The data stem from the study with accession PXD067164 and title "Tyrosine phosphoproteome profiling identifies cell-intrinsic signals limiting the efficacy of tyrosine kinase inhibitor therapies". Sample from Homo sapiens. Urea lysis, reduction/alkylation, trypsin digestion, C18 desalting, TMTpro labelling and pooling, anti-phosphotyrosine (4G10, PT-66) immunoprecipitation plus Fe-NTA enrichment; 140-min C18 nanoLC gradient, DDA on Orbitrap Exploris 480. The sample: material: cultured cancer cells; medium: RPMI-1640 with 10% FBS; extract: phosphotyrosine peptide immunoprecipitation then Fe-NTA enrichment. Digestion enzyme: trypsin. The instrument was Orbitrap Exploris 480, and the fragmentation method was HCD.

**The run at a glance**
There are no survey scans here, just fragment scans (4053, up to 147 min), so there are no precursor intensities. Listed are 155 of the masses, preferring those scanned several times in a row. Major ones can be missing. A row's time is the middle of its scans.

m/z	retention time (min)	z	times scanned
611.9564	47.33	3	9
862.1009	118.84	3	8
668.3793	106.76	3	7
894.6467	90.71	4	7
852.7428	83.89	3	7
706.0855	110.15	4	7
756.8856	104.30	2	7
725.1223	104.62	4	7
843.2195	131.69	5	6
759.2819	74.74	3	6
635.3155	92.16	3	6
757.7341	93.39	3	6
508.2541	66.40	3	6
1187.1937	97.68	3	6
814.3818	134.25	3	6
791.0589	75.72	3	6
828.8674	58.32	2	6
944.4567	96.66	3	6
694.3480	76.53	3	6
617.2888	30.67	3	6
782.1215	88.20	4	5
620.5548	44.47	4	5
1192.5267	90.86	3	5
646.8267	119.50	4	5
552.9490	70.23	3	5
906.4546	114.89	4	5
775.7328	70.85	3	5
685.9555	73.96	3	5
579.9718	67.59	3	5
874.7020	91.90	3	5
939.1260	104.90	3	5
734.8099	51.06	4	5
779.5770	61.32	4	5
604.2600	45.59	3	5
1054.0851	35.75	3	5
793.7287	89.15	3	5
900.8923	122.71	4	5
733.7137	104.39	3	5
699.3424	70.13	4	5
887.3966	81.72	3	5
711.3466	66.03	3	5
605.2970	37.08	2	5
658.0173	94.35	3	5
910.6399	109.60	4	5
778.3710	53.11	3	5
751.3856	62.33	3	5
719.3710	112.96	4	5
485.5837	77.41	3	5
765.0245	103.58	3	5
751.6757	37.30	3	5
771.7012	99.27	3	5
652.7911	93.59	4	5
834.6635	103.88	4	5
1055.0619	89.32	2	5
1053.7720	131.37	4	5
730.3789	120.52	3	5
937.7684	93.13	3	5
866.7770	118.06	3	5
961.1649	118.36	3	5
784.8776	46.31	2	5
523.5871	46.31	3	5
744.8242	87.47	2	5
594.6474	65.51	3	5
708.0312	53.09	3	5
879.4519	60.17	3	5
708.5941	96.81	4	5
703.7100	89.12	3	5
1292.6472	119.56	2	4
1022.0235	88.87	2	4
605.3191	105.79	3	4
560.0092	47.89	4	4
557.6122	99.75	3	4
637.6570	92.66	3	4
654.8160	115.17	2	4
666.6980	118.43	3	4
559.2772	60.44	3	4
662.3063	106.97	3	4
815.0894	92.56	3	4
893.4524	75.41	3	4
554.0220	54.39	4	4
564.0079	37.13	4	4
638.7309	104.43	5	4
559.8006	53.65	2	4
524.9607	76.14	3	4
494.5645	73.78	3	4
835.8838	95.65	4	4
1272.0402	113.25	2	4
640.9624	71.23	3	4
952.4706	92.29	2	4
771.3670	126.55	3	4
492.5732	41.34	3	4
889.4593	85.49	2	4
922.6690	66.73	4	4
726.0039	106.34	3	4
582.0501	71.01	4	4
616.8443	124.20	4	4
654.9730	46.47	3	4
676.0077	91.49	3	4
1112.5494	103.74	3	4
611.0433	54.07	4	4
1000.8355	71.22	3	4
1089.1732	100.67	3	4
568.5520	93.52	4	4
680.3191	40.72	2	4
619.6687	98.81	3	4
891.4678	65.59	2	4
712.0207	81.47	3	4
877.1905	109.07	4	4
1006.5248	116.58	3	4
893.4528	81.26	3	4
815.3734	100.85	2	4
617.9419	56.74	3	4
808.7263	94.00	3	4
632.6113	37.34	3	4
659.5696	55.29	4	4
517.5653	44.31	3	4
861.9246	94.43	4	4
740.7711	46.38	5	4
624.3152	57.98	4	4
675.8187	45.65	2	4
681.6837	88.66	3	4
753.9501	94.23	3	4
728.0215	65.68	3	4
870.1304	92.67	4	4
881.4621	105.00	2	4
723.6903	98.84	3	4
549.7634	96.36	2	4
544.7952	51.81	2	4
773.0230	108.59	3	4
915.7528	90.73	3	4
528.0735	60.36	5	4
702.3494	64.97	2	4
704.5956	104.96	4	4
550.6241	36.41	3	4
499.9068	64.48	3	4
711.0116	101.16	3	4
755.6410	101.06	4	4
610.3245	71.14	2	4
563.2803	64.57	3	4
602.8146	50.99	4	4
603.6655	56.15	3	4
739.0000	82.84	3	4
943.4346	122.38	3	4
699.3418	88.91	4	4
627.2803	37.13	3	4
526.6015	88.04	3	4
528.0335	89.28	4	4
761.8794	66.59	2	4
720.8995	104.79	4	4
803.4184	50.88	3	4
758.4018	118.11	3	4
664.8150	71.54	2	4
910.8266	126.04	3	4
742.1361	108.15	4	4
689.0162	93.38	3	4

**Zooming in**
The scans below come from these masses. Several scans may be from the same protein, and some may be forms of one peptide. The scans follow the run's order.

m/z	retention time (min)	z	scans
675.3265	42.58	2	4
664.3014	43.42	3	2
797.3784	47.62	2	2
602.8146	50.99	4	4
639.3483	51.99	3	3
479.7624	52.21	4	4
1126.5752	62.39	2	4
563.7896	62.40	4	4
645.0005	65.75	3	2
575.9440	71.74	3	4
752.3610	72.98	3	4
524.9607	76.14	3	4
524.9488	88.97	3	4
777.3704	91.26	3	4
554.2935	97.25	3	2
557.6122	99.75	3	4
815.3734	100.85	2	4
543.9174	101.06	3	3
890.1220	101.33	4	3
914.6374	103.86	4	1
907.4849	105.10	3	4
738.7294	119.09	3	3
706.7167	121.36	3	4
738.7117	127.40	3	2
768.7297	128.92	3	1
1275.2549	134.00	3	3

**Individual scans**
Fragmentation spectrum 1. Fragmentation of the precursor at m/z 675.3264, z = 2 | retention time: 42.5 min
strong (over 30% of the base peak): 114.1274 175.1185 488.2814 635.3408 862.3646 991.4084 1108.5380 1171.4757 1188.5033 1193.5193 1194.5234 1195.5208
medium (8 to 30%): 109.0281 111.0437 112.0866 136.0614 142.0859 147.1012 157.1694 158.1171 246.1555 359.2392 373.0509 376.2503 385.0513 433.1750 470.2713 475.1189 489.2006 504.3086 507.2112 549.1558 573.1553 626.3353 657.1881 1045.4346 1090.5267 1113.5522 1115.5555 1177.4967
Leading candidate: (+304.21)-AQY(+79.97)DELAR [99%]
Protein: Keratin, type I cytoskeletal 18 (KRT18, P05783) (or a close relative)
Fragment matches:
- R-NH3 immonium, 112.0866
- y1, 175.1185
- y2, 246.1555
- y3, 359.2392
- b1, 376.2503
- y4-H2O, 470.2713
- y4, 488.2814
- b2, 504.3086
- prec-H3PO4^2+, 626.3353
- b4, 862.3646
- b5, 991.4084

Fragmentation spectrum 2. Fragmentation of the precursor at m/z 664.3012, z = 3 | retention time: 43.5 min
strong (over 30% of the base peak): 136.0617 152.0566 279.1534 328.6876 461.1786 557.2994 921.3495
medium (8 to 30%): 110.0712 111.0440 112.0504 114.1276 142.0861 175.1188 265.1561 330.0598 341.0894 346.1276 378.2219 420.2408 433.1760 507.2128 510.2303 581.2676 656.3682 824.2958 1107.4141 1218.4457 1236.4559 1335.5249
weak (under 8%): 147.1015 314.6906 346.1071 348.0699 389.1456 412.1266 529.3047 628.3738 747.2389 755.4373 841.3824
Leading candidate: (+304.21)-DHVVEGEPY(+79.97)AGYDR [98%]
Protein: Glycosaminoglycan xylosylkinase (FAM20B, O75063)
Fragment matches:
- H immonium, 110.0712
- y1, 175.1188
- b2^2+, 279.1534
- b3^2+, 328.6876
- internal PY(+79.97), 341.0894
- b4^2+, 378.2219
- internal PY(+79.97)A, 412.1266
- b1, 420.2408
- y7^2+, 461.1786
- y4, 510.2303
- a2, 529.3047
- b2, 557.2994
- y5, 581.2676
- a3, 628.3738
- b3, 656.3682
- internal PY(+79.97)AGYD, 747.2389
- b4, 755.4373
- y6, 824.2958
- y7, 921.3495
- y9, 1107.4141
- y10-H2O, 1218.4457
- y10, 1236.4559
- y11, 1335.5249

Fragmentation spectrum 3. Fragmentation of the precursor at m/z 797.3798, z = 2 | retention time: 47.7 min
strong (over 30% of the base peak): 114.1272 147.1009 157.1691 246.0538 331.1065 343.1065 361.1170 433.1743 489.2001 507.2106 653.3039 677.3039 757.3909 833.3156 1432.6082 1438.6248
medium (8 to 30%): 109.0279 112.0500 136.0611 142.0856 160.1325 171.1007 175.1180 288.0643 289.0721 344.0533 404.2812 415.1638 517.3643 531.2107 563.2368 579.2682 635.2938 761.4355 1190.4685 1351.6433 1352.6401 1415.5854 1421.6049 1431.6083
Leading candidate: (+304.21)-VIEDNEY(+79.97)TAR [90%]
Protein: Tyrosine-protein kinase Lyn (LYN, P07948) (or a close relative)
Fragment matches:
- y1, 175.1180
- b1, 404.2812
- b2, 517.3643
- b4, 761.4355
- y6, 833.3156
- y9, 1190.4685

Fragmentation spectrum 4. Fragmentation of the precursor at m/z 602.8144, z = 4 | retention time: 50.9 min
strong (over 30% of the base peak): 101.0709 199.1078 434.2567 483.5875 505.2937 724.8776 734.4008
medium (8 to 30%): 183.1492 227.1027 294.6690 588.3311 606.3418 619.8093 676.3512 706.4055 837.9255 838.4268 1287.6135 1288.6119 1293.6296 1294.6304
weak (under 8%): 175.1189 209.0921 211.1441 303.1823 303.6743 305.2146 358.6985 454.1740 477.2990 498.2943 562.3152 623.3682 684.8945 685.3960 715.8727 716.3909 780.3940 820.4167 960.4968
Leading candidate: (+304.21)-EATQPEPIY(+79.97)AESTK(+304.21)R [99%]
Protein: Inactive tyrosine-protein kinase PRAG1 (PRAG1, Q86YV5)
Fragment matches:
- Q immonium, 101.0709
- y1, 175.1189
- internal PI-CO, 183.1492
- internal PE-CO, 199.1078
- internal PE-H2O, 209.0921
- internal PI, 211.1441
- internal PE, 227.1027
- intact tag, 305.2146
- b1, 434.2567
- internal PIY(+79.97), 454.1740
- a2, 477.2990
- y9^3+, 483.5875
- y6^2+, 498.2943
- b2, 505.2937
- b3-H2O, 588.3311
- b3, 606.3418
- y7^2+, 619.8093
- y8^2+, 676.3512
- a4, 706.4055
- y9-H2O^2+, 715.8727
- b4-H2O, 716.3909
- y9^2+, 724.8776
- b4, 734.4008
- y10-H2O^2+, 780.3940
- y11^2+, 837.9255
- y11^2+ isotope, 838.4268
- b6, 960.4968

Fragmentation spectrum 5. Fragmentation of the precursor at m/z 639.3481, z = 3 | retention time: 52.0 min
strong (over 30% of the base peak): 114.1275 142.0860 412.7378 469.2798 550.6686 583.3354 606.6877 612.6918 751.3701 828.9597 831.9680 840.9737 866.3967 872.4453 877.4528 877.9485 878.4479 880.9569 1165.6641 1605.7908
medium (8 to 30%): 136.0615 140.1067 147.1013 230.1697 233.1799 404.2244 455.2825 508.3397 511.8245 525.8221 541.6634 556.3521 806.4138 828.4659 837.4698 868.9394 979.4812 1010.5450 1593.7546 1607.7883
Leading candidate: (+304.21)-HRPELIDY(+79.97)GK(+304.21) [99%]
Protein: Alpha-actinin-1 (ACTN1, P12814)
Fragment matches:
- b4-NH3^2+, 404.2244
- b4^2+, 412.7378
- b5^2+, 469.2798
- y2, 508.3397
- b6^2+, 525.8221
- b7^2+, 583.3354
- prec-H3PO4^3+, 606.6877
- y3, 751.3701
- y4, 866.3967
- y5, 979.4812
- b7, 1165.6641

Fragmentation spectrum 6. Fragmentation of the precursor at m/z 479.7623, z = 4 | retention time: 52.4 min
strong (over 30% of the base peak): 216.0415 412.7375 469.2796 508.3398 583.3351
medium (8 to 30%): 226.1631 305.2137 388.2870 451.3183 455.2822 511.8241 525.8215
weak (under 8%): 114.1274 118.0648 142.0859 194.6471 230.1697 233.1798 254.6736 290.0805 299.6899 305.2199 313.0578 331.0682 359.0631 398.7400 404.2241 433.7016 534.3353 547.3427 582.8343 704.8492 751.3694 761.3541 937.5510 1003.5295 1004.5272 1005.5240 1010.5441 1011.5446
The same neutral mass as scan 5, at another charge and at about the same time. Shared peaks include scan 5's b4^2+, b5^2+, b6^2+, b7^2+, y2 and y3.
Leading candidate: (+304.21)-HRPELIDY(+79.97)GK(+304.21) [99%]
Protein: Alpha-actinin-1 (ACTN1, P12814)
Fragment matches:
- Y(ph) immonium, 216.0415
- y1^2+, 226.1631
- y2^2+, 254.6736
- b2^2+, 299.6899
- intact tag, 305.2137
- internal DY(+79.97)-CO, 331.0682
- internal DY(+79.97), 359.0631
- b4-NH3^2+, 404.2241
- b4^2+, 412.7375
- y4^2+, 433.7016
- y1, 451.3183
- b5^2+, 469.2796
- y2, 508.3398
- b6^2+, 525.8215
- b7^2+, 583.3351
- b8^2+, 704.8492
- y3, 751.3694
- b5, 937.5510

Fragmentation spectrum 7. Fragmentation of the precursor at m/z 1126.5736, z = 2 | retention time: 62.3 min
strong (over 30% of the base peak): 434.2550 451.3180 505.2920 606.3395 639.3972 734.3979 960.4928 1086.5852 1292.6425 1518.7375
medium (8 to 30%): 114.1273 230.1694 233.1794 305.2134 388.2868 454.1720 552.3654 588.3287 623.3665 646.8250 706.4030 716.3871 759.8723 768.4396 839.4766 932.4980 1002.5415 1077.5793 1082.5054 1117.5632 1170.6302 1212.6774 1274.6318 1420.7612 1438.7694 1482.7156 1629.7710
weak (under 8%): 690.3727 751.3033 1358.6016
Compared with scan 4, this peptide measures about 156.10 Da lighter. Recurring here: scan 4's b1, b2, b3, b4 and b6. Shifted by that mass, divided by the ion's charge: that scan's y9^2+ to 646.8250 (y8^2+ here), y11^2+ to 759.8723 (y10^2+ here).
Leading candidate: (+304.21)-EATQPEPIY(+79.97)AESTK(+304.21) [99%]
Protein: Inactive tyrosine-protein kinase PRAG1 (PRAG1, Q86YV5)
Fragment matches:
- intact tag, 305.2134
- b1, 434.2550
- y1, 451.3180
- internal PIY(+79.97), 454.1720
- b2, 505.2920
- y2, 552.3654
- b3-H2O, 588.3287
- b3, 606.3395
- y3, 639.3972
- y8^2+, 646.8250
- a4, 706.4030
- b4-H2O, 716.3871
- b4, 734.3979
- internal PEPIY(+79.97)A, 751.3033
- y10^2+, 759.8723
- y4, 768.4396
- y5, 839.4766
- a6, 932.4980
- b6, 960.4928
- prec-H3PO4^2+, 1077.5793
- y6, 1082.5054
- prec-H2O^2+, 1117.5632
- b8, 1170.6302
- y8-H2O, 1274.6318
- y8, 1292.6425
- y10, 1518.7375
- y11-NH3, 1629.7710

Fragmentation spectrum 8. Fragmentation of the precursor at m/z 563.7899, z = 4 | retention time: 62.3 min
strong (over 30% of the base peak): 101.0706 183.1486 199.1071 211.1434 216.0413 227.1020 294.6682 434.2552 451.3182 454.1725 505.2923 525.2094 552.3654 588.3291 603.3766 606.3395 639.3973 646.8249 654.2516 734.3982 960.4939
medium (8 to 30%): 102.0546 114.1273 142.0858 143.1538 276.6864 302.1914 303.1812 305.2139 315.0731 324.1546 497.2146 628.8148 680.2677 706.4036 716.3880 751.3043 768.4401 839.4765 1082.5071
Same neutral mass as scan 7, in a different charge state and at about the same time. Shared peaks include scan 7's b6, y1, y2, y3, y4, y5, y6 and y8^2+.
Leading candidate: (+304.21)-EATQPEPIY(+79.97)AESTK(+304.21) [99%]
Protein: Inactive tyrosine-protein kinase PRAG1 (PRAG1, Q86YV5)
Fragment matches:
- Q immonium, 101.0706
- E immonium, 102.0546
- internal PI-CO, 183.1486
- internal PE-CO, 199.1071
- internal PI, 211.1434
- Y(ph) immonium, 216.0413
- internal PE, 227.1020
- y2^2+, 276.6864
- intact tag, 305.2139
- internal Y(+79.97)A, 315.0731
- internal PEP, 324.1546
- b1, 434.2552
- y1, 451.3182
- internal PIY(+79.97), 454.1725
- b2, 505.2923
- internal PIY(+79.97)A, 525.2094
- y2, 552.3654
- b3-H2O, 588.3291
- b3, 606.3395
- y3, 639.3973
- y8^2+, 646.8249
- internal PIY(+79.97)AE, 654.2516
- internal PEPIY(+79.97), 680.2677
- a4, 706.4036
- b4-H2O, 716.3880
- b4, 734.3982
- internal PEPIY(+79.97)A, 751.3043
- y4, 768.4401
- y5, 839.4765
- b6, 960.4939
- y6, 1082.5071

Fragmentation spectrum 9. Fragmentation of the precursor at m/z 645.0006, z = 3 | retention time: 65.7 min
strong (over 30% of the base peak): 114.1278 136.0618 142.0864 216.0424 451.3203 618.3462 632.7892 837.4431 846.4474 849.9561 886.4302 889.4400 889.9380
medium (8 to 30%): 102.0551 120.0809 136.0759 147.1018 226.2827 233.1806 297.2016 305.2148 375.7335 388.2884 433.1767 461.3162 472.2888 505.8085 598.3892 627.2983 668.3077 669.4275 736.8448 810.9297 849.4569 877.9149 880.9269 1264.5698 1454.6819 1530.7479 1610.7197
Leading candidate: (+304.21)-RPGY(+79.97)GAYDAFK(+304.21) [50%]; else (+304.21)-RPGYGAY(+79.97)DAFK(+304.21) [35%]
Protein: Eukaryotic translation initiation factor 2 subunit 1 (EIF2S1, P05198)
Fragment matches (best match):
- F immonium, 120.0809
- Y immonium, 136.0759
- Y(ph) immonium, 216.0424
- intact tag, 305.2148
- y1, 451.3203
- b1, 461.3162
- y2, 598.3892
- b8^2+, 632.7892
- b9^2+, 668.3077
- y3, 669.4275
- y10^2+, 736.8448
- b8, 1264.5698
- y10-H2O, 1454.6819

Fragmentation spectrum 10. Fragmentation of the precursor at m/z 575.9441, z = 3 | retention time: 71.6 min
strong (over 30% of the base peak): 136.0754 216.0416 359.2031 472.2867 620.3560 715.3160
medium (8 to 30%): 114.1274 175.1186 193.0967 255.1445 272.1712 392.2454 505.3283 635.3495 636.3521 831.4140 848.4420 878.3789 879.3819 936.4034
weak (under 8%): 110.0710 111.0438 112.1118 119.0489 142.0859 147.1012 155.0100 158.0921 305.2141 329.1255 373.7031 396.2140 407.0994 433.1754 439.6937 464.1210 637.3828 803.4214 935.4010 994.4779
Leading candidate: (+304.21)-SLDNGGYY(+79.97)ISPR [85%]; else (+304.21)-SLDNGGY(+79.97)YISPR [10%]
Protein: Tyrosine-protein kinase Lyn (LYN, P07948)
Fragment matches (best match):
- Y immonium, 136.0754
- y1-NH3, 158.0921
- y1, 175.1186
- Y(ph) immonium, 216.0416
- y2-NH3, 255.1445
- y2, 272.1712
- intact tag, 305.2141
- y3, 359.2031
- b1, 392.2454
- internal YY(+79.97), 407.0994
- y6^2+, 439.6937
- internal GYY(+79.97), 464.1210
- y4, 472.2867
- b2, 505.3283
- b3, 620.3560
- y5, 715.3160
- b6-NH3, 831.4140
- b6, 848.4420
- y6, 878.3789
- y7, 935.4010
- b7-NH3, 994.4779

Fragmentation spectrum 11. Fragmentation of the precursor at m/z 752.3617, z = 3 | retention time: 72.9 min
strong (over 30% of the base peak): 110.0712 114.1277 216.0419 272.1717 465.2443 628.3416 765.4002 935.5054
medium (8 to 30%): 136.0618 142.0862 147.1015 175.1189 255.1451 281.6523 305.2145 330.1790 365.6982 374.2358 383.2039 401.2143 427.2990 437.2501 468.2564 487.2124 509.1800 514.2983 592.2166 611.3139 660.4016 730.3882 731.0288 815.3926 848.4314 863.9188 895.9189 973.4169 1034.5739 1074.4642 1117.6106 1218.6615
Leading candidate: (+304.21)-C(+57.02)PPAY(+79.97)TM(+15.99)VGLHNLEPR [99%]
Protein: Inactive tyrosine-protein kinase PRAG1 (PRAG1, Q86YV5)
Fragment matches:
- H immonium, 110.0712
- y1, 175.1189
- Y(ph) immonium, 216.0419
- y2-NH3, 255.1451
- y2, 272.1717
- intact tag, 305.2145
- y6^2+, 383.2039
- y3, 401.2143
- a1, 437.2501
- b1, 465.2443
- y8^2+, 468.2564
- internal PPAY(+79.97), 509.1800
- y4, 514.2983
- y5-NH3, 611.3139
- y5, 628.3416
- b4, 730.3882
- prec-CH4SO^3+, 731.0288
- y6, 765.4002
- y15-CH4SO^2+, 863.9188
- y15^2+, 895.9189
- y8, 935.5054
- b5, 973.4169
- y9, 1034.5739
- b6, 1074.4642
- y10-CH4SO, 1117.6106
- y11-CH4SO, 1218.6615

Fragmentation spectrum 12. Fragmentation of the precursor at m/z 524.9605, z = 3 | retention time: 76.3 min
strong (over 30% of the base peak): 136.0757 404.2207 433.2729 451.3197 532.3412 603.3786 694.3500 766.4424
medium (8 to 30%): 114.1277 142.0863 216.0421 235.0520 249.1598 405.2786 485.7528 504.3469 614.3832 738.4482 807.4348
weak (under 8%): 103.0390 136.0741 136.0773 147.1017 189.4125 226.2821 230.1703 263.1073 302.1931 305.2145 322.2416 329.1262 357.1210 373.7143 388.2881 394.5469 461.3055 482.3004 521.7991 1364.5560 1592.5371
Leading candidate: (+304.21)-QVAYIY(+79.97)K(+304.21) [99%]
Protein: Adenylyl cyclase-associated protein 1 (CAP1, Q01518)
Fragment matches:
- Y immonium, 136.0757
- Y(ph) immonium, 216.0421
- intact tag, 305.2145
- internal IY(+79.97)-CO, 329.1262
- internal IY(+79.97), 357.1210
- y3^2+, 404.2207
- a1, 405.2786
- b1, 433.2729
- y1, 451.3197
- y4^2+, 485.7528
- a2, 504.3469
- b2, 532.3412
- b3, 603.3786
- y2, 694.3500
- a4, 738.4482
- b4, 766.4424
- y3, 807.4348

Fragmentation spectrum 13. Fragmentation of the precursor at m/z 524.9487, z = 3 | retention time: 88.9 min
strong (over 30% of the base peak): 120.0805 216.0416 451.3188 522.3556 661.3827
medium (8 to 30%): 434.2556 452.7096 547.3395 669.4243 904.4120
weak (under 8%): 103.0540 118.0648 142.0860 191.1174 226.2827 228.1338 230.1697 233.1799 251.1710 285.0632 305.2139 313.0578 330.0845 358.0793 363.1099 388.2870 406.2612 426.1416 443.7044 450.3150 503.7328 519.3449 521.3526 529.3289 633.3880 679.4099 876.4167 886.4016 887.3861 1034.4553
Leading candidate: (+304.21)-ELNY(+79.97)FAK(+304.21) [99%]
Protein: Phosphoglycerate kinase 1 (PGK1, P00558)
Fragment matches:
- F immonium, 120.0805
- Y(ph) immonium, 216.0416
- internal LN, 228.1338
- intact tag, 305.2139
- internal NY(+79.97)-CO, 330.0845
- internal NY(+79.97), 358.0793
- a1, 406.2612
- b1, 434.2556
- y1, 451.3188
- a2, 519.3449
- y2, 522.3556
- b2-H2O, 529.3289
- b2, 547.3395
- a3, 633.3880
- b3, 661.3827
- y3, 669.4243
- a4, 876.4167
- b4-H2O, 886.4016
- b4-NH3, 887.3861
- b4, 904.4120
- b5-NH3, 1034.4553

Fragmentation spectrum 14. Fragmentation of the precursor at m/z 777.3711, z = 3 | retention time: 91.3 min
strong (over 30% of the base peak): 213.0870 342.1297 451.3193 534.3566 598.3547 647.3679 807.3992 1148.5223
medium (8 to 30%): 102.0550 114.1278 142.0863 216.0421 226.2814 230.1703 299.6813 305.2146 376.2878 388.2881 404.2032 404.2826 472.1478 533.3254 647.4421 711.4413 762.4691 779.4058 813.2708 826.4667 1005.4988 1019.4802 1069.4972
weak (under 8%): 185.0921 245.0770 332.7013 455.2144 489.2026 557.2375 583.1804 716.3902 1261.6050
Leading candidate: (+304.21)-VENC(+57.02)PDELY(+79.97)DIM(+15.99)K(+304.21) [99%]
Protein: Tyrosine-protein kinase Lyn (LYN, P07948)
Fragment matches:
- E immonium, 102.0550
- internal PD-CO, 185.0921
- internal PD, 213.0870
- Y(ph) immonium, 216.0421
- internal DE, 245.0770
- y2^2+, 299.6813
- intact tag, 305.2146
- internal PDE, 342.1297
- a1, 376.2878
- b1, 404.2826
- y1, 451.3193
- internal PDEL, 455.2144
- internal LY(+79.97)D, 472.1478
- b2, 533.3254
- y2-CH4SO, 534.3566
- y2, 598.3547
- b3, 647.3679
- y3-CH4SO, 647.4421
- y3, 711.4413
- y4-CH4SO, 762.4691
- a4, 779.4058
- b4, 807.3992
- internal PDELY(+79.97)D, 813.2708
- y4, 826.4667
- y5-CH4SO, 1005.4988
- b6, 1019.4802
- y5, 1069.4972
- b7, 1148.5223
- b8, 1261.6050

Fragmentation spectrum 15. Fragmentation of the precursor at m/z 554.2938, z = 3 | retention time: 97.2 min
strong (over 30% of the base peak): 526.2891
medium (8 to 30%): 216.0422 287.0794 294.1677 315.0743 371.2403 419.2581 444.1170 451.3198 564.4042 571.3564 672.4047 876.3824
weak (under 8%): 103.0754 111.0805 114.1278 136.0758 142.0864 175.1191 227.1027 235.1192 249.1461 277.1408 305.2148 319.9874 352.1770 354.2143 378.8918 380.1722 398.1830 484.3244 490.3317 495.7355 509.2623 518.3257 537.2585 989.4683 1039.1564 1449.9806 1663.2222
Leading candidate: (+304.21)-NVY(+79.97)DLTSIPVR [99%]
Protein: FAS-associated factor 1 (FAF1, Q9UNN5)
Fragment matches:
- Y immonium, 136.0758
- y1, 175.1191
- Y(ph) immonium, 216.0422
- intact tag, 305.2148
- y3-NH3, 354.2143
- y3, 371.2403
- b1, 419.2581
- y4, 484.3244
- a2, 490.3317
- b2, 518.3257
- y5, 571.3564
- y6, 672.4047
- b4, 876.3824
- b5, 989.4683

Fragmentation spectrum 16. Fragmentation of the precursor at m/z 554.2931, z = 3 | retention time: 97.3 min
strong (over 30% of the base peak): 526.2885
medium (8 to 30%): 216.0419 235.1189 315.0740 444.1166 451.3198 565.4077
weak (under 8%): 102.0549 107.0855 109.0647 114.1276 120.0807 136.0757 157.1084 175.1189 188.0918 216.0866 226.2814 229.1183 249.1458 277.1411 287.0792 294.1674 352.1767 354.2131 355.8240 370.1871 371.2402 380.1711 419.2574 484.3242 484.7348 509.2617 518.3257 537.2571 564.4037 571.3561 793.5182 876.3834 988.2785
Same precursor as scan 15 and at about the same time. Recurring here: that scan's b1, b2, b4, y1, y3, y4 and y5.
Leading candidate: (+304.21)-NVY(+79.97)DLTSIPVR [99%]
Protein: FAS-associated factor 1 (FAF1, Q9UNN5)
Fragment matches:
- Y immonium, 136.0757
- y1-H2O, 157.1084
- y1, 175.1189
- Y(ph) immonium, 216.0419
- y3-NH3, 354.2131
- y3, 371.2402
- b1, 419.2574
- y4, 484.3242
- b2, 518.3257
- y5, 571.3561
- b4, 876.3834

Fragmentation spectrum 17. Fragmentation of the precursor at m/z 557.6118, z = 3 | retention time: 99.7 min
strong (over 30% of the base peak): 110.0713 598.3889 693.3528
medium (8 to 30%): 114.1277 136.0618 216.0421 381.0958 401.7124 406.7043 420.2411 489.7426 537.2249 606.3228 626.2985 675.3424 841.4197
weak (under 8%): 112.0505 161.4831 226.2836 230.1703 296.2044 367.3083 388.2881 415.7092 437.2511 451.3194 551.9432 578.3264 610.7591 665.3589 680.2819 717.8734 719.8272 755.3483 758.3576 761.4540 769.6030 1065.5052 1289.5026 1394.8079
Leading candidate: (+304.21)-DWSHY(+79.97)FK(+304.21) [99%]
Protein: Keratin, type I cytoskeletal 18 (KRT18, P05783) (or a close relative)
Fragment matches:
- H immonium, 110.0713
- Y(ph) immonium, 216.0421
- internal HY(+79.97), 381.0958
- b4-H2O^2+, 406.7043
- b4^2+, 415.7092
- b1, 420.2411
- y1, 451.3194
- y4^2+, 489.7426
- b5^2+, 537.2249
- a2, 578.3264
- y2, 598.3889
- b2, 606.3228
- b6^2+, 610.7591
- y6^2+, 626.2985
- a3, 665.3589
- b3-H2O, 675.3424
- b3, 693.3528
- y3, 841.4197
- y5, 1065.5052

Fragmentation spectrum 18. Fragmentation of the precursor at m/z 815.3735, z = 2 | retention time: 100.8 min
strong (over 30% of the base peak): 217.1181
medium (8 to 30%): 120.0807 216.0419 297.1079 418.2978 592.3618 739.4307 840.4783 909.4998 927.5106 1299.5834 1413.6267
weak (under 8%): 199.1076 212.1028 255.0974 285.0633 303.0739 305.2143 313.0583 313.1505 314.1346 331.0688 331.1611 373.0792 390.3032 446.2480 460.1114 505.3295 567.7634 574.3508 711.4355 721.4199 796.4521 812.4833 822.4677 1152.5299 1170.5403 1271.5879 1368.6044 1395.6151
Leading candidate: (+304.21)-LSSFTSY(+79.97)ENPT [99%]
Protein: Protein-tyrosine kinase 6 (PTK6, Q13882)
Fragment matches:
- F immonium, 120.0807
- y2-H2O, 199.1076
- internal NP, 212.1028
- Y(ph) immonium, 216.0419
- y2, 217.1181
- internal SY(+79.97)-CO, 303.0739
- intact tag, 305.2143
- internal SY(+79.97)-H2O, 313.0583
- y3-H2O, 313.1505
- y3-NH3, 314.1346
- internal SY(+79.97), 331.0688
- y3, 331.1611
- internal Y(+79.97)E, 373.0792
- a1, 390.3032
- b1, 418.2978
- internal SY(+79.97)E, 460.1114
- b2, 505.3295
- b3-H2O, 574.3508
- b3, 592.3618
- a4, 711.4355
- b4-H2O, 721.4199
- b4, 739.4307
- a5, 812.4833
- b5-H2O, 822.4677
- b5, 840.4783
- b6-H2O, 909.4998
- b6, 927.5106
- b7-H2O, 1152.5299
- b7, 1170.5403
- a8, 1271.5879
- b8, 1299.5834
- b9-H2O, 1395.6151
- b9, 1413.6267

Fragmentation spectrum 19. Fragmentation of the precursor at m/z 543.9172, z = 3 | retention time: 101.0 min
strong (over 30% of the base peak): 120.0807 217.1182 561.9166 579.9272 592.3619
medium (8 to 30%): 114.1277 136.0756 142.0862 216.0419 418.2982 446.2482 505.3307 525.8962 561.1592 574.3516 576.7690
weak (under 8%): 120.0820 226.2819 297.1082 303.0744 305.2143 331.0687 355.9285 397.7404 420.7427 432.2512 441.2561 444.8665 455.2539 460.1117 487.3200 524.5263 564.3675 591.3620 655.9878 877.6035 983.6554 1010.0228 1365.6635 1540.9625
Leading candidate: (+304.21)-LSSFTSY(+79.97)ENPT [40%]; else (+304.21)-LSSFTS(+79.97)YENPT [35%]; else (+304.21)-LSSFT(+79.97)SYENPT [10%]
Protein: Protein-tyrosine kinase 6 (PTK6, Q13882)
Fragment matches (best match):
- F immonium, 120.0807
- Y immonium, 136.0756
- Y(ph) immonium, 216.0419
- y2, 217.1182
- intact tag, 305.2143
- b1, 418.2982
- internal SY(+79.97)E, 460.1117
- b2-H2O, 487.3200
- b2, 505.3307
- internal TSY(+79.97)E, 561.1592
- a3, 564.3675
- b3-H2O, 574.3516
- b3, 592.3619

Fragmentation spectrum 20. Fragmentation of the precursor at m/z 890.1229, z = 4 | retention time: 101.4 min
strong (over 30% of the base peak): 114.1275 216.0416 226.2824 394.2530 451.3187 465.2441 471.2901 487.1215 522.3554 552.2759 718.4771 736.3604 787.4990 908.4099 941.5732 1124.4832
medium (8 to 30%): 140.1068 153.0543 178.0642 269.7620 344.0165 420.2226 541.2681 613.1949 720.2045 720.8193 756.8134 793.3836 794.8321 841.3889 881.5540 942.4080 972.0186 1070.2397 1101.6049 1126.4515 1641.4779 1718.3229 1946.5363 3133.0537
Leading candidate: (+304.21)-C(+57.02)SPSGDSEGGEY(+79.97)C(+57.02)SILDC(+57.02)C(+57.02)PGS(+79.97)PVAK(+304.21) [75%]; else (+304.21)-C(+57.02)SPSGDSEGGEYC(+57.02)S(+79.97)ILDC(+57.02)C(+57.02)PGS(+79.97)PVAK(+304.21) [10%]
Protein: Inactive tyrosine-protein kinase PRAG1 (PRAG1, Q86YV5)
Fragment matches (best match):
- Y(ph) immonium, 216.0416
- y5-H3PO4^2+, 394.2530
- y1, 451.3187
- b1, 465.2441
- y7-H3PO4^2+, 471.2901
- internal GGEY(+79.97), 487.1215
- y2, 522.3554
- b2, 552.2759
- y4, 718.4771
- b4, 736.3604
- y5-H3PO4, 787.4990
- b5, 793.3836
- b6, 908.4099
- y7-H3PO4, 941.5732
- y8-H3PO4, 1101.6049
- b8, 1124.4832

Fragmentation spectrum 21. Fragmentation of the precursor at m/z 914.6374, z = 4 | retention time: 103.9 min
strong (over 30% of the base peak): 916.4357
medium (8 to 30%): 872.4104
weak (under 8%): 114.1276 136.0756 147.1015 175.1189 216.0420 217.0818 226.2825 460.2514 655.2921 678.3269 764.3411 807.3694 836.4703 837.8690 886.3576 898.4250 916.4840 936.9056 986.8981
Leading candidate: (+42.01)-MSS(+79.97)PEPPTEPPEPDNPTWSTQPTY(+79.97)SNLGQIR [10%]; else (+42.01)-MSS(+79.97)PEPPTEPPEPDNPTWSTQPTYS(+79.97)NLGQIR [5%]; else (+42.01)-MSSPEPPTEPPEPDNPTWSTQPTY(+79.97)S(+79.97)NLGQIR [5%]; else (+42.01)-MSSPEPPTEPPEPDNPTWST(+79.97)QPTY(+79.97)SNLGQIR [5%]
Protein: Protein PEAK3 (PEAK3, Q6ZS72), if the peptide is right
Fragment matches (best match):
- Y immonium, 136.0756
- y1, 175.1189
- Y(ph) immonium, 216.0420
- y13-NH3^2+, 764.3411
- y15^2+, 916.4357

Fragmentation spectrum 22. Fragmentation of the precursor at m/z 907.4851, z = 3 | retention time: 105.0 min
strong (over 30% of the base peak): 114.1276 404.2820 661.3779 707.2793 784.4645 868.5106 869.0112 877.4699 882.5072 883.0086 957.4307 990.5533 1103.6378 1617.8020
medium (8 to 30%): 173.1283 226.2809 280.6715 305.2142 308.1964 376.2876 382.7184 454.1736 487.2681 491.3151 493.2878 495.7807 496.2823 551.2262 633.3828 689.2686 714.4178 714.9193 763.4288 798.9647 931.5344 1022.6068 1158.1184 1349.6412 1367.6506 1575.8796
Leading candidate: (+304.21)-VSSQGNLIPARPAPAPPLY(+79.97)SSLT [90%]
Protein: Disintegrin and metalloproteinase domain-containing protein 9 (ADAM9, Q13443)
Fragment matches:
- intact tag, 305.2142
- internal PPL, 308.1964
- a1, 376.2876
- b1, 404.2820
- internal PLY(+79.97), 454.1736
- b2, 491.3151
- internal PARPA, 493.2878
- internal PPLY(+79.97), 551.2262
- b11^2+, 714.4178
- b11^2+ isotope, 714.9193
- b5, 763.4288
- b6, 877.4699
- b15^2+, 882.5072
- b15^2+ isotope, 883.0086
- y8, 957.4307
- b7, 990.5533
- b8, 1103.6378
- y15, 1617.8020

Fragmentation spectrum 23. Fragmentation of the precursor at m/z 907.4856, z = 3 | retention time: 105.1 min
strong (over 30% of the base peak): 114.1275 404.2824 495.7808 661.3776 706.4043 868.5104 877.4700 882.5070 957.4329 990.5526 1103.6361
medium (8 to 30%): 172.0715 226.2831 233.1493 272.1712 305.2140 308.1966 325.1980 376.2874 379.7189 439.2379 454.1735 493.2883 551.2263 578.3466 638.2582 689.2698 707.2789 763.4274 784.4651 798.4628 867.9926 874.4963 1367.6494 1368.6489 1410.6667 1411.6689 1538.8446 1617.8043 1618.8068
The same precursor as scan 22 and at about the same time. The peaks in common include scan 22's b1, b5, b6, b7, b8, b15^2+, y8 and y15.
Leading candidate: (+304.21)-VSSQGNLIPARPAPAPPLY(+79.97)SSLT [90%]
Protein: Disintegrin and metalloproteinase domain-containing protein 9 (ADAM9, Q13443)
Fragment matches:
- internal GN, 172.0715
- y2, 233.1493
- intact tag, 305.2140
- internal PPL, 308.1966
- internal PAR, 325.1980
- a1, 376.2874
- b1, 404.2824
- internal PLY(+79.97), 454.1735
- internal PARPA, 493.2883
- internal PPLY(+79.97), 551.2263
- b3, 578.3466
- internal PPLY(+79.97)S, 638.2582
- b4, 706.4043
- b5, 763.4274
- b13^2+, 798.4628
- b6, 877.4700
- b15^2+, 882.5070
- y8, 957.4329
- b7, 990.5526
- b8, 1103.6361
- y15, 1617.8043
- y15 isotope, 1618.8068

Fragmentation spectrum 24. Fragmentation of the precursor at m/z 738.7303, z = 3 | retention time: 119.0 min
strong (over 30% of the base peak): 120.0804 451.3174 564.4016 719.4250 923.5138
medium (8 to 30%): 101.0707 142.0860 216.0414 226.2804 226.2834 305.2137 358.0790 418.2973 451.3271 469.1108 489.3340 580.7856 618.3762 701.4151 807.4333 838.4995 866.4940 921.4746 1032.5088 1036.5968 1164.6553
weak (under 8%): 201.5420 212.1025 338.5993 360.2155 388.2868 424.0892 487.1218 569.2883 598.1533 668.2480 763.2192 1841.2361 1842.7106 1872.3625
Leading candidate: (+304.21)-IAETFGLQENY(+79.97)IK(+304.21) [99%]
Protein: NEDD8 ultimate buster 1 (NUB1, Q9Y5A7)
Fragment matches:
- Q immonium, 101.0707
- F immonium, 120.0804
- Y(ph) immonium, 216.0414
- intact tag, 305.2137
- internal NY(+79.97), 358.0790
- b1, 418.2973
- y1, 451.3174
- internal ENY(+79.97)-H2O, 469.1108
- internal ENY(+79.97), 487.1218
- b2, 489.3340
- y2, 564.4016
- y6-H2O^2+, 580.7856
- b3, 618.3762
- b4-H2O, 701.4151
- b4, 719.4250
- y3, 807.4333
- a5, 838.4995
- b5, 866.4940
- y4, 921.4746
- b6, 923.5138
- y5-H2O, 1032.5088
- b7, 1036.5968
- b8, 1164.6553

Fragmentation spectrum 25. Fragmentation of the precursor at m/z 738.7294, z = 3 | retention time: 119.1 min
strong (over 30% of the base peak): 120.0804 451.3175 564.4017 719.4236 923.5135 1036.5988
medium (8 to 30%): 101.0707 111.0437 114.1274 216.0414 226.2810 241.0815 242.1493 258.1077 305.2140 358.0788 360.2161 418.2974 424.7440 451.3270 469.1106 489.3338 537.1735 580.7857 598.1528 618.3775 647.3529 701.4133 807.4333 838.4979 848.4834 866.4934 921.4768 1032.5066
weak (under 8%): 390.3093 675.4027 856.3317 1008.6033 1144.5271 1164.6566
Same precursor as scan 24 and at about the same time. Recurring here: that scan's b5, b6, b7, b8, y1, y2, y3 and y4.
Leading candidate: (+304.21)-IAETFGLQENY(+79.97)IK(+304.21) [99%]
Protein: NEDD8 ultimate buster 1 (NUB1, Q9Y5A7)
Fragment matches:
- Q immonium, 101.0707
- F immonium, 120.0804
- Y(ph) immonium, 216.0414
- internal LQ, 242.1493
- internal QE, 258.1077
- intact tag, 305.2140
- internal NY(+79.97), 358.0788
- b1, 418.2974
- y1, 451.3175
- b2, 489.3338
- y2, 564.4017
- y6-H2O^2+, 580.7857
- b3, 618.3775
- b4-H2O, 701.4133
- b4, 719.4236
- y3, 807.4333
- a5, 838.4979
- b5-H2O, 848.4834
- b5, 866.4934
- y4, 921.4768
- b6, 923.5135
- a7, 1008.6033
- y5-H2O, 1032.5066
- b7, 1036.5988
- b8, 1164.6566

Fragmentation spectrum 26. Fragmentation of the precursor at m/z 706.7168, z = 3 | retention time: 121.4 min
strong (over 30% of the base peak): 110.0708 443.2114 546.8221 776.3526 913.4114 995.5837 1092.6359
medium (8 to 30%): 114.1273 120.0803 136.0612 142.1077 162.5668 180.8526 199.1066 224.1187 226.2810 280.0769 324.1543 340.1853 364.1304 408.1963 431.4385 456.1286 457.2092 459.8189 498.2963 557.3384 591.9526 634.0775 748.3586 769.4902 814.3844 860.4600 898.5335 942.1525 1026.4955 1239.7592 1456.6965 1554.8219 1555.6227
Leading candidate: (+304.21)-DY(+79.97)LHLPPEIVPATLR [99%]
Protein: Small ribosomal subunit protein eS10 (RPS10, P46783)
Fragment matches:
- H immonium, 110.0708
- internal PPE, 324.1543
- internal PEI, 340.1853
- b4^2+, 457.2092
- y9^2+, 498.2963
- y10^2+, 546.8221
- y5, 557.3384
- a3, 748.3586
- y7, 769.4902
- b3, 776.3526
- y8, 898.5335
- b4, 913.4114
- y9, 995.5837
- b5, 1026.4955
- y10, 1092.6359

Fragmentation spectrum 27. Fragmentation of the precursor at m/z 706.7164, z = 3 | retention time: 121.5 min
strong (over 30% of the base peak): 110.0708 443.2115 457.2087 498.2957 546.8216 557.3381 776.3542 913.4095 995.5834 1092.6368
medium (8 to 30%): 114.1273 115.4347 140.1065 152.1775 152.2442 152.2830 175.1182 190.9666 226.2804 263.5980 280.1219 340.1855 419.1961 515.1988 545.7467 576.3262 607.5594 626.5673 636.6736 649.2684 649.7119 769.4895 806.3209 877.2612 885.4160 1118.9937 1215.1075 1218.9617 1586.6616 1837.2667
Same precursor as scan 26 and at about the same time. Recurring here: that scan's b4, b4^2+, y5, y7, y9, y9^2+, y10 and y10^2+.
Leading candidate: (+304.21)-DY(+79.97)LHLPPEIVPATLR [99%]
Protein: Small ribosomal subunit protein eS10 (RPS10, P46783)
Fragment matches:
- H immonium, 110.0708
- y1, 175.1182
- internal PEI, 340.1855
- b4^2+, 457.2087
- y9^2+, 498.2957
- y10^2+, 546.8216
- y5, 557.3381
- y7, 769.4895
- b3, 776.3542
- a4, 885.4160
- b4, 913.4095
- y9, 995.5834
- y10, 1092.6368

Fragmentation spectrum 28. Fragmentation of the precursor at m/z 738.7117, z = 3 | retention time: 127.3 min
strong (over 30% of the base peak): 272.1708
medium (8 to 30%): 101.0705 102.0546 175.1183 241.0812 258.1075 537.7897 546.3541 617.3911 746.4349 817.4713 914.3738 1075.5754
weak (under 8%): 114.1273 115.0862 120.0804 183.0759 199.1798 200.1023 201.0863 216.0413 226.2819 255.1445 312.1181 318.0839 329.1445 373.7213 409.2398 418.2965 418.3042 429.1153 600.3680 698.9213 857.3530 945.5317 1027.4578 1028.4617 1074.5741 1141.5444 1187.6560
Leading candidate: (+304.21)-LQAEAQELLGY(+79.97)QVDPR [99%]
Protein: Large ribosomal subunit protein mL64 (GADD45GIP1, Q8TAE8)
Fragment matches:
- Q immonium, 101.0705
- E immonium, 102.0546
- y1, 175.1183
- internal AE-H2O, 183.0759
- internal QA, 200.1023
- internal AE, 201.0863
- Y(ph) immonium, 216.0413
- y2-NH3, 255.1445
- internal QE, 258.1075
- y2, 272.1708
- internal QAE, 329.1445
- b1, 418.2965
- internal GY(+79.97)Q, 429.1153
- b2, 546.3541
- b3-NH3, 600.3680
- b3, 617.3911
- b4, 746.4349
- b5, 817.4713
- y6, 857.3530
- y7, 914.3738
- b6, 945.5317
- y8, 1027.4578
- b7, 1074.5741
- b8, 1187.6560

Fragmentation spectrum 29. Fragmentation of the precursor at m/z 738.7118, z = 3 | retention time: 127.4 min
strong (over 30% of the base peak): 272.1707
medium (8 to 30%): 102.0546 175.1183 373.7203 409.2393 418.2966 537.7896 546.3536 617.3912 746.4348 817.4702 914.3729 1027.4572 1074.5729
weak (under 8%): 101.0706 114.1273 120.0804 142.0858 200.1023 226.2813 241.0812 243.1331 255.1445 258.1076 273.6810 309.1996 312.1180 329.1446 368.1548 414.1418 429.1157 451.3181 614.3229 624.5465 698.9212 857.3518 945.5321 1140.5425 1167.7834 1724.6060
Same precursor as scan 28 and at about the same time. The peaks in common include that scan's b5, b6, b7, y1, y2, y6, y7 and y8.
Leading candidate: (+304.21)-LQAEAQELLGY(+79.97)QVDPR [99%]
Protein: Large ribosomal subunit protein mL64 (GADD45GIP1, Q8TAE8)
Fragment matches:
- Q immonium, 101.0706
- E immonium, 102.0546
- y1, 175.1183
- internal QA, 200.1023
- internal EL, 243.1331
- y2-NH3, 255.1445
- internal QE, 258.1076
- y2, 272.1707
- internal QAE, 329.1446
- internal LGY(+79.97), 414.1418
- b1, 418.2966
- internal GY(+79.97)Q, 429.1157
- b2, 546.3536
- y5, 614.3229
- b3, 617.3912
- b4, 746.4348
- b5, 817.4702
- y6, 857.3518
- y7, 914.3729
- b6, 945.5321
- y8, 1027.4572
- b7, 1074.5729
- y9, 1140.5425

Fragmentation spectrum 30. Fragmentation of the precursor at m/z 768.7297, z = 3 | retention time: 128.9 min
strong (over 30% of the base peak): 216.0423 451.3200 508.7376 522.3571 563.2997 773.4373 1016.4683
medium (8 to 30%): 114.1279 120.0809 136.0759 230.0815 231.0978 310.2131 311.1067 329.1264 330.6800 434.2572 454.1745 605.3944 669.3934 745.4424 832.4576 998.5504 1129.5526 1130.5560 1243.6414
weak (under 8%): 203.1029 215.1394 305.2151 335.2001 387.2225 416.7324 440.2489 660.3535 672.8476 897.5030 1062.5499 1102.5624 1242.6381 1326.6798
Leading candidate: (+304.21)-EEPIY(+79.97)IITEYM(+15.99)AK(+304.21) [99%]
Protein: Tyrosine-protein kinase Lyn (LYN, P07948)
Fragment matches:
- Y immonium, 136.0759
- internal TE-CO, 203.1029
- internal IT, 215.1394
- Y(ph) immonium, 216.0423
- internal TE, 231.0978
- intact tag, 305.2151
- internal YM(+15.99), 311.1067
- y3^2+, 335.2001
- y4^2+, 416.7324
- b1, 434.2572
- y1, 451.3200
- internal PIY(+79.97), 454.1745
- y2, 522.3571
- b2, 563.2997
- y3-CH4SO, 605.3944
- b3, 660.3535
- y3, 669.3934
- a4, 745.4424
- b4, 773.4373
- y4, 832.4576
- y5-CH4SO, 897.5030
- y6-CH4SO, 998.5504
- b5, 1016.4683
- y6, 1062.5499
- b6, 1129.5526
- b6 isotope, 1130.5560
- b7, 1242.6381
- b7 isotope, 1243.6414

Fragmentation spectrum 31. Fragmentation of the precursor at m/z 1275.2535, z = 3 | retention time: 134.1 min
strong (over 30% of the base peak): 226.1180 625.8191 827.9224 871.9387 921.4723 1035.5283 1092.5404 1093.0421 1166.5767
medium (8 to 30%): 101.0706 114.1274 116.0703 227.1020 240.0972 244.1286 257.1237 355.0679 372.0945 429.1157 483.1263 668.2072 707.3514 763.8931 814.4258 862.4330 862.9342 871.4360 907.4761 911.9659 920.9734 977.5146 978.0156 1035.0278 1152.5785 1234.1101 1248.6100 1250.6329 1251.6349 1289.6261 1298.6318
Leading candidate: (+304.21)-AEERPTFDYLQSVLDDFYTATEGQY(+79.97)QQQP [45%]; else (+304.21)-AEERPTFDYLQSVLDDFY(+79.97)TATEGQYQQQP [45%]
Protein: Tyrosine-protein kinase Lyn (LYN, P07948)
Fragment matches (best match):
- Q immonium, 101.0706
- y1, 116.0703
- y2-H2O, 226.1180
- y2-NH3, 227.1020
- y2, 244.1286
- internal QQ, 257.1237
- internal QY(+79.97), 372.0945
- internal GQY(+79.97), 429.1157
- b8^2+, 625.8191
- b9^2+, 707.3514
- b10^2+, 763.8931
- b11^2+, 827.9224
- b12-H2O^2+, 862.4330
- b12-H2O^2+ isotope, 862.9342
- b12^2+, 871.4360
- b12^2+ isotope, 871.9387
- b13-H2O^2+, 911.9659
- b13^2+, 920.9734
- b13^2+ isotope, 921.4723
- b14^2+, 977.5146
- b14^2+ isotope, 978.0156
- b15^2+, 1035.0278
- b15^2+ isotope, 1035.5283
- b16^2+, 1092.5404
- b8, 1250.6329
- b8 isotope, 1251.6349
- b19-NH3^2+, 1289.6261

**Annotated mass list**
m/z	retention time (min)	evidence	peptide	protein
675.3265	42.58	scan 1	(+304.21)-AQY(+79.97)DELAR	KRT18 (or a close relative)
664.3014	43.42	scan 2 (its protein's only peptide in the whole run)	(+304.21)-DHVVEGEPY(+79.97)AGYDR	FAM20B (rests on one peptide)
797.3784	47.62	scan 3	(+304.21)-VIEDNEY(+79.97)TAR	LYN (or a close relative)
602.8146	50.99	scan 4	(+304.21)-EATQPEPIY(+79.97)AESTK(+304.21)R	PRAG1
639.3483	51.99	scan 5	(+304.21)-HRPELIDY(+79.97)GK(+304.21)	ACTN1
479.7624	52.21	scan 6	(+304.21)-HRPELIDY(+79.97)GK(+304.21)	ACTN1
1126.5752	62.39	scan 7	(+304.21)-EATQPEPIY(+79.97)AESTK(+304.21)	PRAG1
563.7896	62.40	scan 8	(+304.21)-EATQPEPIY(+79.97)AESTK(+304.21)	PRAG1
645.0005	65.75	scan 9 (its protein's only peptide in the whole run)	(+304.21)-RPGY(+79.97)GAYDAFK(+304.21) (site uncertain)	EIF2S1 (rests on one peptide)
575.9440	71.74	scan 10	(+304.21)-SLDNGGYY(+79.97)ISPR (site uncertain)	LYN
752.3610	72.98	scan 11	(+304.21)-C(+57.02)PPAY(+79.97)TM(+15.99)VGLHNLEPR	PRAG1
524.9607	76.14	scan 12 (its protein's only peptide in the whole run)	(+304.21)-QVAYIY(+79.97)K(+304.21)	CAP1 (rests on one peptide)
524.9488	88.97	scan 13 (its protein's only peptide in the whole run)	(+304.21)-ELNY(+79.97)FAK(+304.21)	PGK1 (rests on one peptide)
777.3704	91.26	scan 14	(+304.21)-VENC(+57.02)PDELY(+79.97)DIM(+15.99)K(+304.21)	LYN
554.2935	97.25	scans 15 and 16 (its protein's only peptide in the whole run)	(+304.21)-NVY(+79.97)DLTSIPVR	FAF1 (rests on one peptide)
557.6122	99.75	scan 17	(+304.21)-DWSHY(+79.97)FK(+304.21)	KRT18 (or a close relative)
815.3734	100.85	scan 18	(+304.21)-LSSFTSY(+79.97)ENPT	PTK6
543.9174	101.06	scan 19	(+304.21)-LSSFTSY(+79.97)ENPT (site uncertain)	PTK6
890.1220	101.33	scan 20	(+304.21)-C(+57.02)SPSGDSEGGEY(+79.97)C(+57.02)SILDC(+57.02)C(+57.02)PGS(+79.97)PVAK(+304.21) (site uncertain)	PRAG1
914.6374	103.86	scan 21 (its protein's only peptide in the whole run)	(+42.01)-MSS(+79.97)PEPPTEPPEPDNPTWSTQPTY(+79.97)SNLGQIR (only a guess)	PEAK3, if the peptide is right (rests on one peptide)
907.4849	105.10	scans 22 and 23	(+304.21)-VSSQGNLIPARPAPAPPLY(+79.97)SSLT	ADAM9
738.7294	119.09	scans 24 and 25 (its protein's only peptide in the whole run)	(+304.21)-IAETFGLQENY(+79.97)IK(+304.21)	NUB1 (rests on one peptide)
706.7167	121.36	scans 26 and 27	(+304.21)-DY(+79.97)LHLPPEIVPATLR	RPS10
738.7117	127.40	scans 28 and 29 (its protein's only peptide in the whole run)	(+304.21)-LQAEAQELLGY(+79.97)QVDPR	GADD45GIP1 (rests on one peptide)
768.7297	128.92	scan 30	(+304.21)-EEPIY(+79.97)IITEYM(+15.99)AK(+304.21)	LYN
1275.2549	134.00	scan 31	(+304.21)-AEERPTFDYLQSVLDDFYTATEGQY(+79.97)QQQP (site uncertain)	LYN

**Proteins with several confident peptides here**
- Scans 1 and 17: 2 peptides of Keratin, type I cytoskeletal 18 (KRT18, P05783). These scans cover residues 125-131 and 254-261 of its 430 residues.
- Scans 3, 10, 14, 30 and 31: 5 peptides of Tyrosine-protein kinase Lyn (LYN, P07948). These scans cover residues 187-198, 312-324, 391-400, 465-477 and 484-512 of its 512 residues. 1 of the peptides could also come from a close relative.
- Scans 4, 7, 8, 11 and 20: 4 peptides of Inactive tyrosine-protein kinase PRAG1 (PRAG1, Q86YV5). These scans cover residues 155-170, 242-267 and 405-419 of its 1406 residues.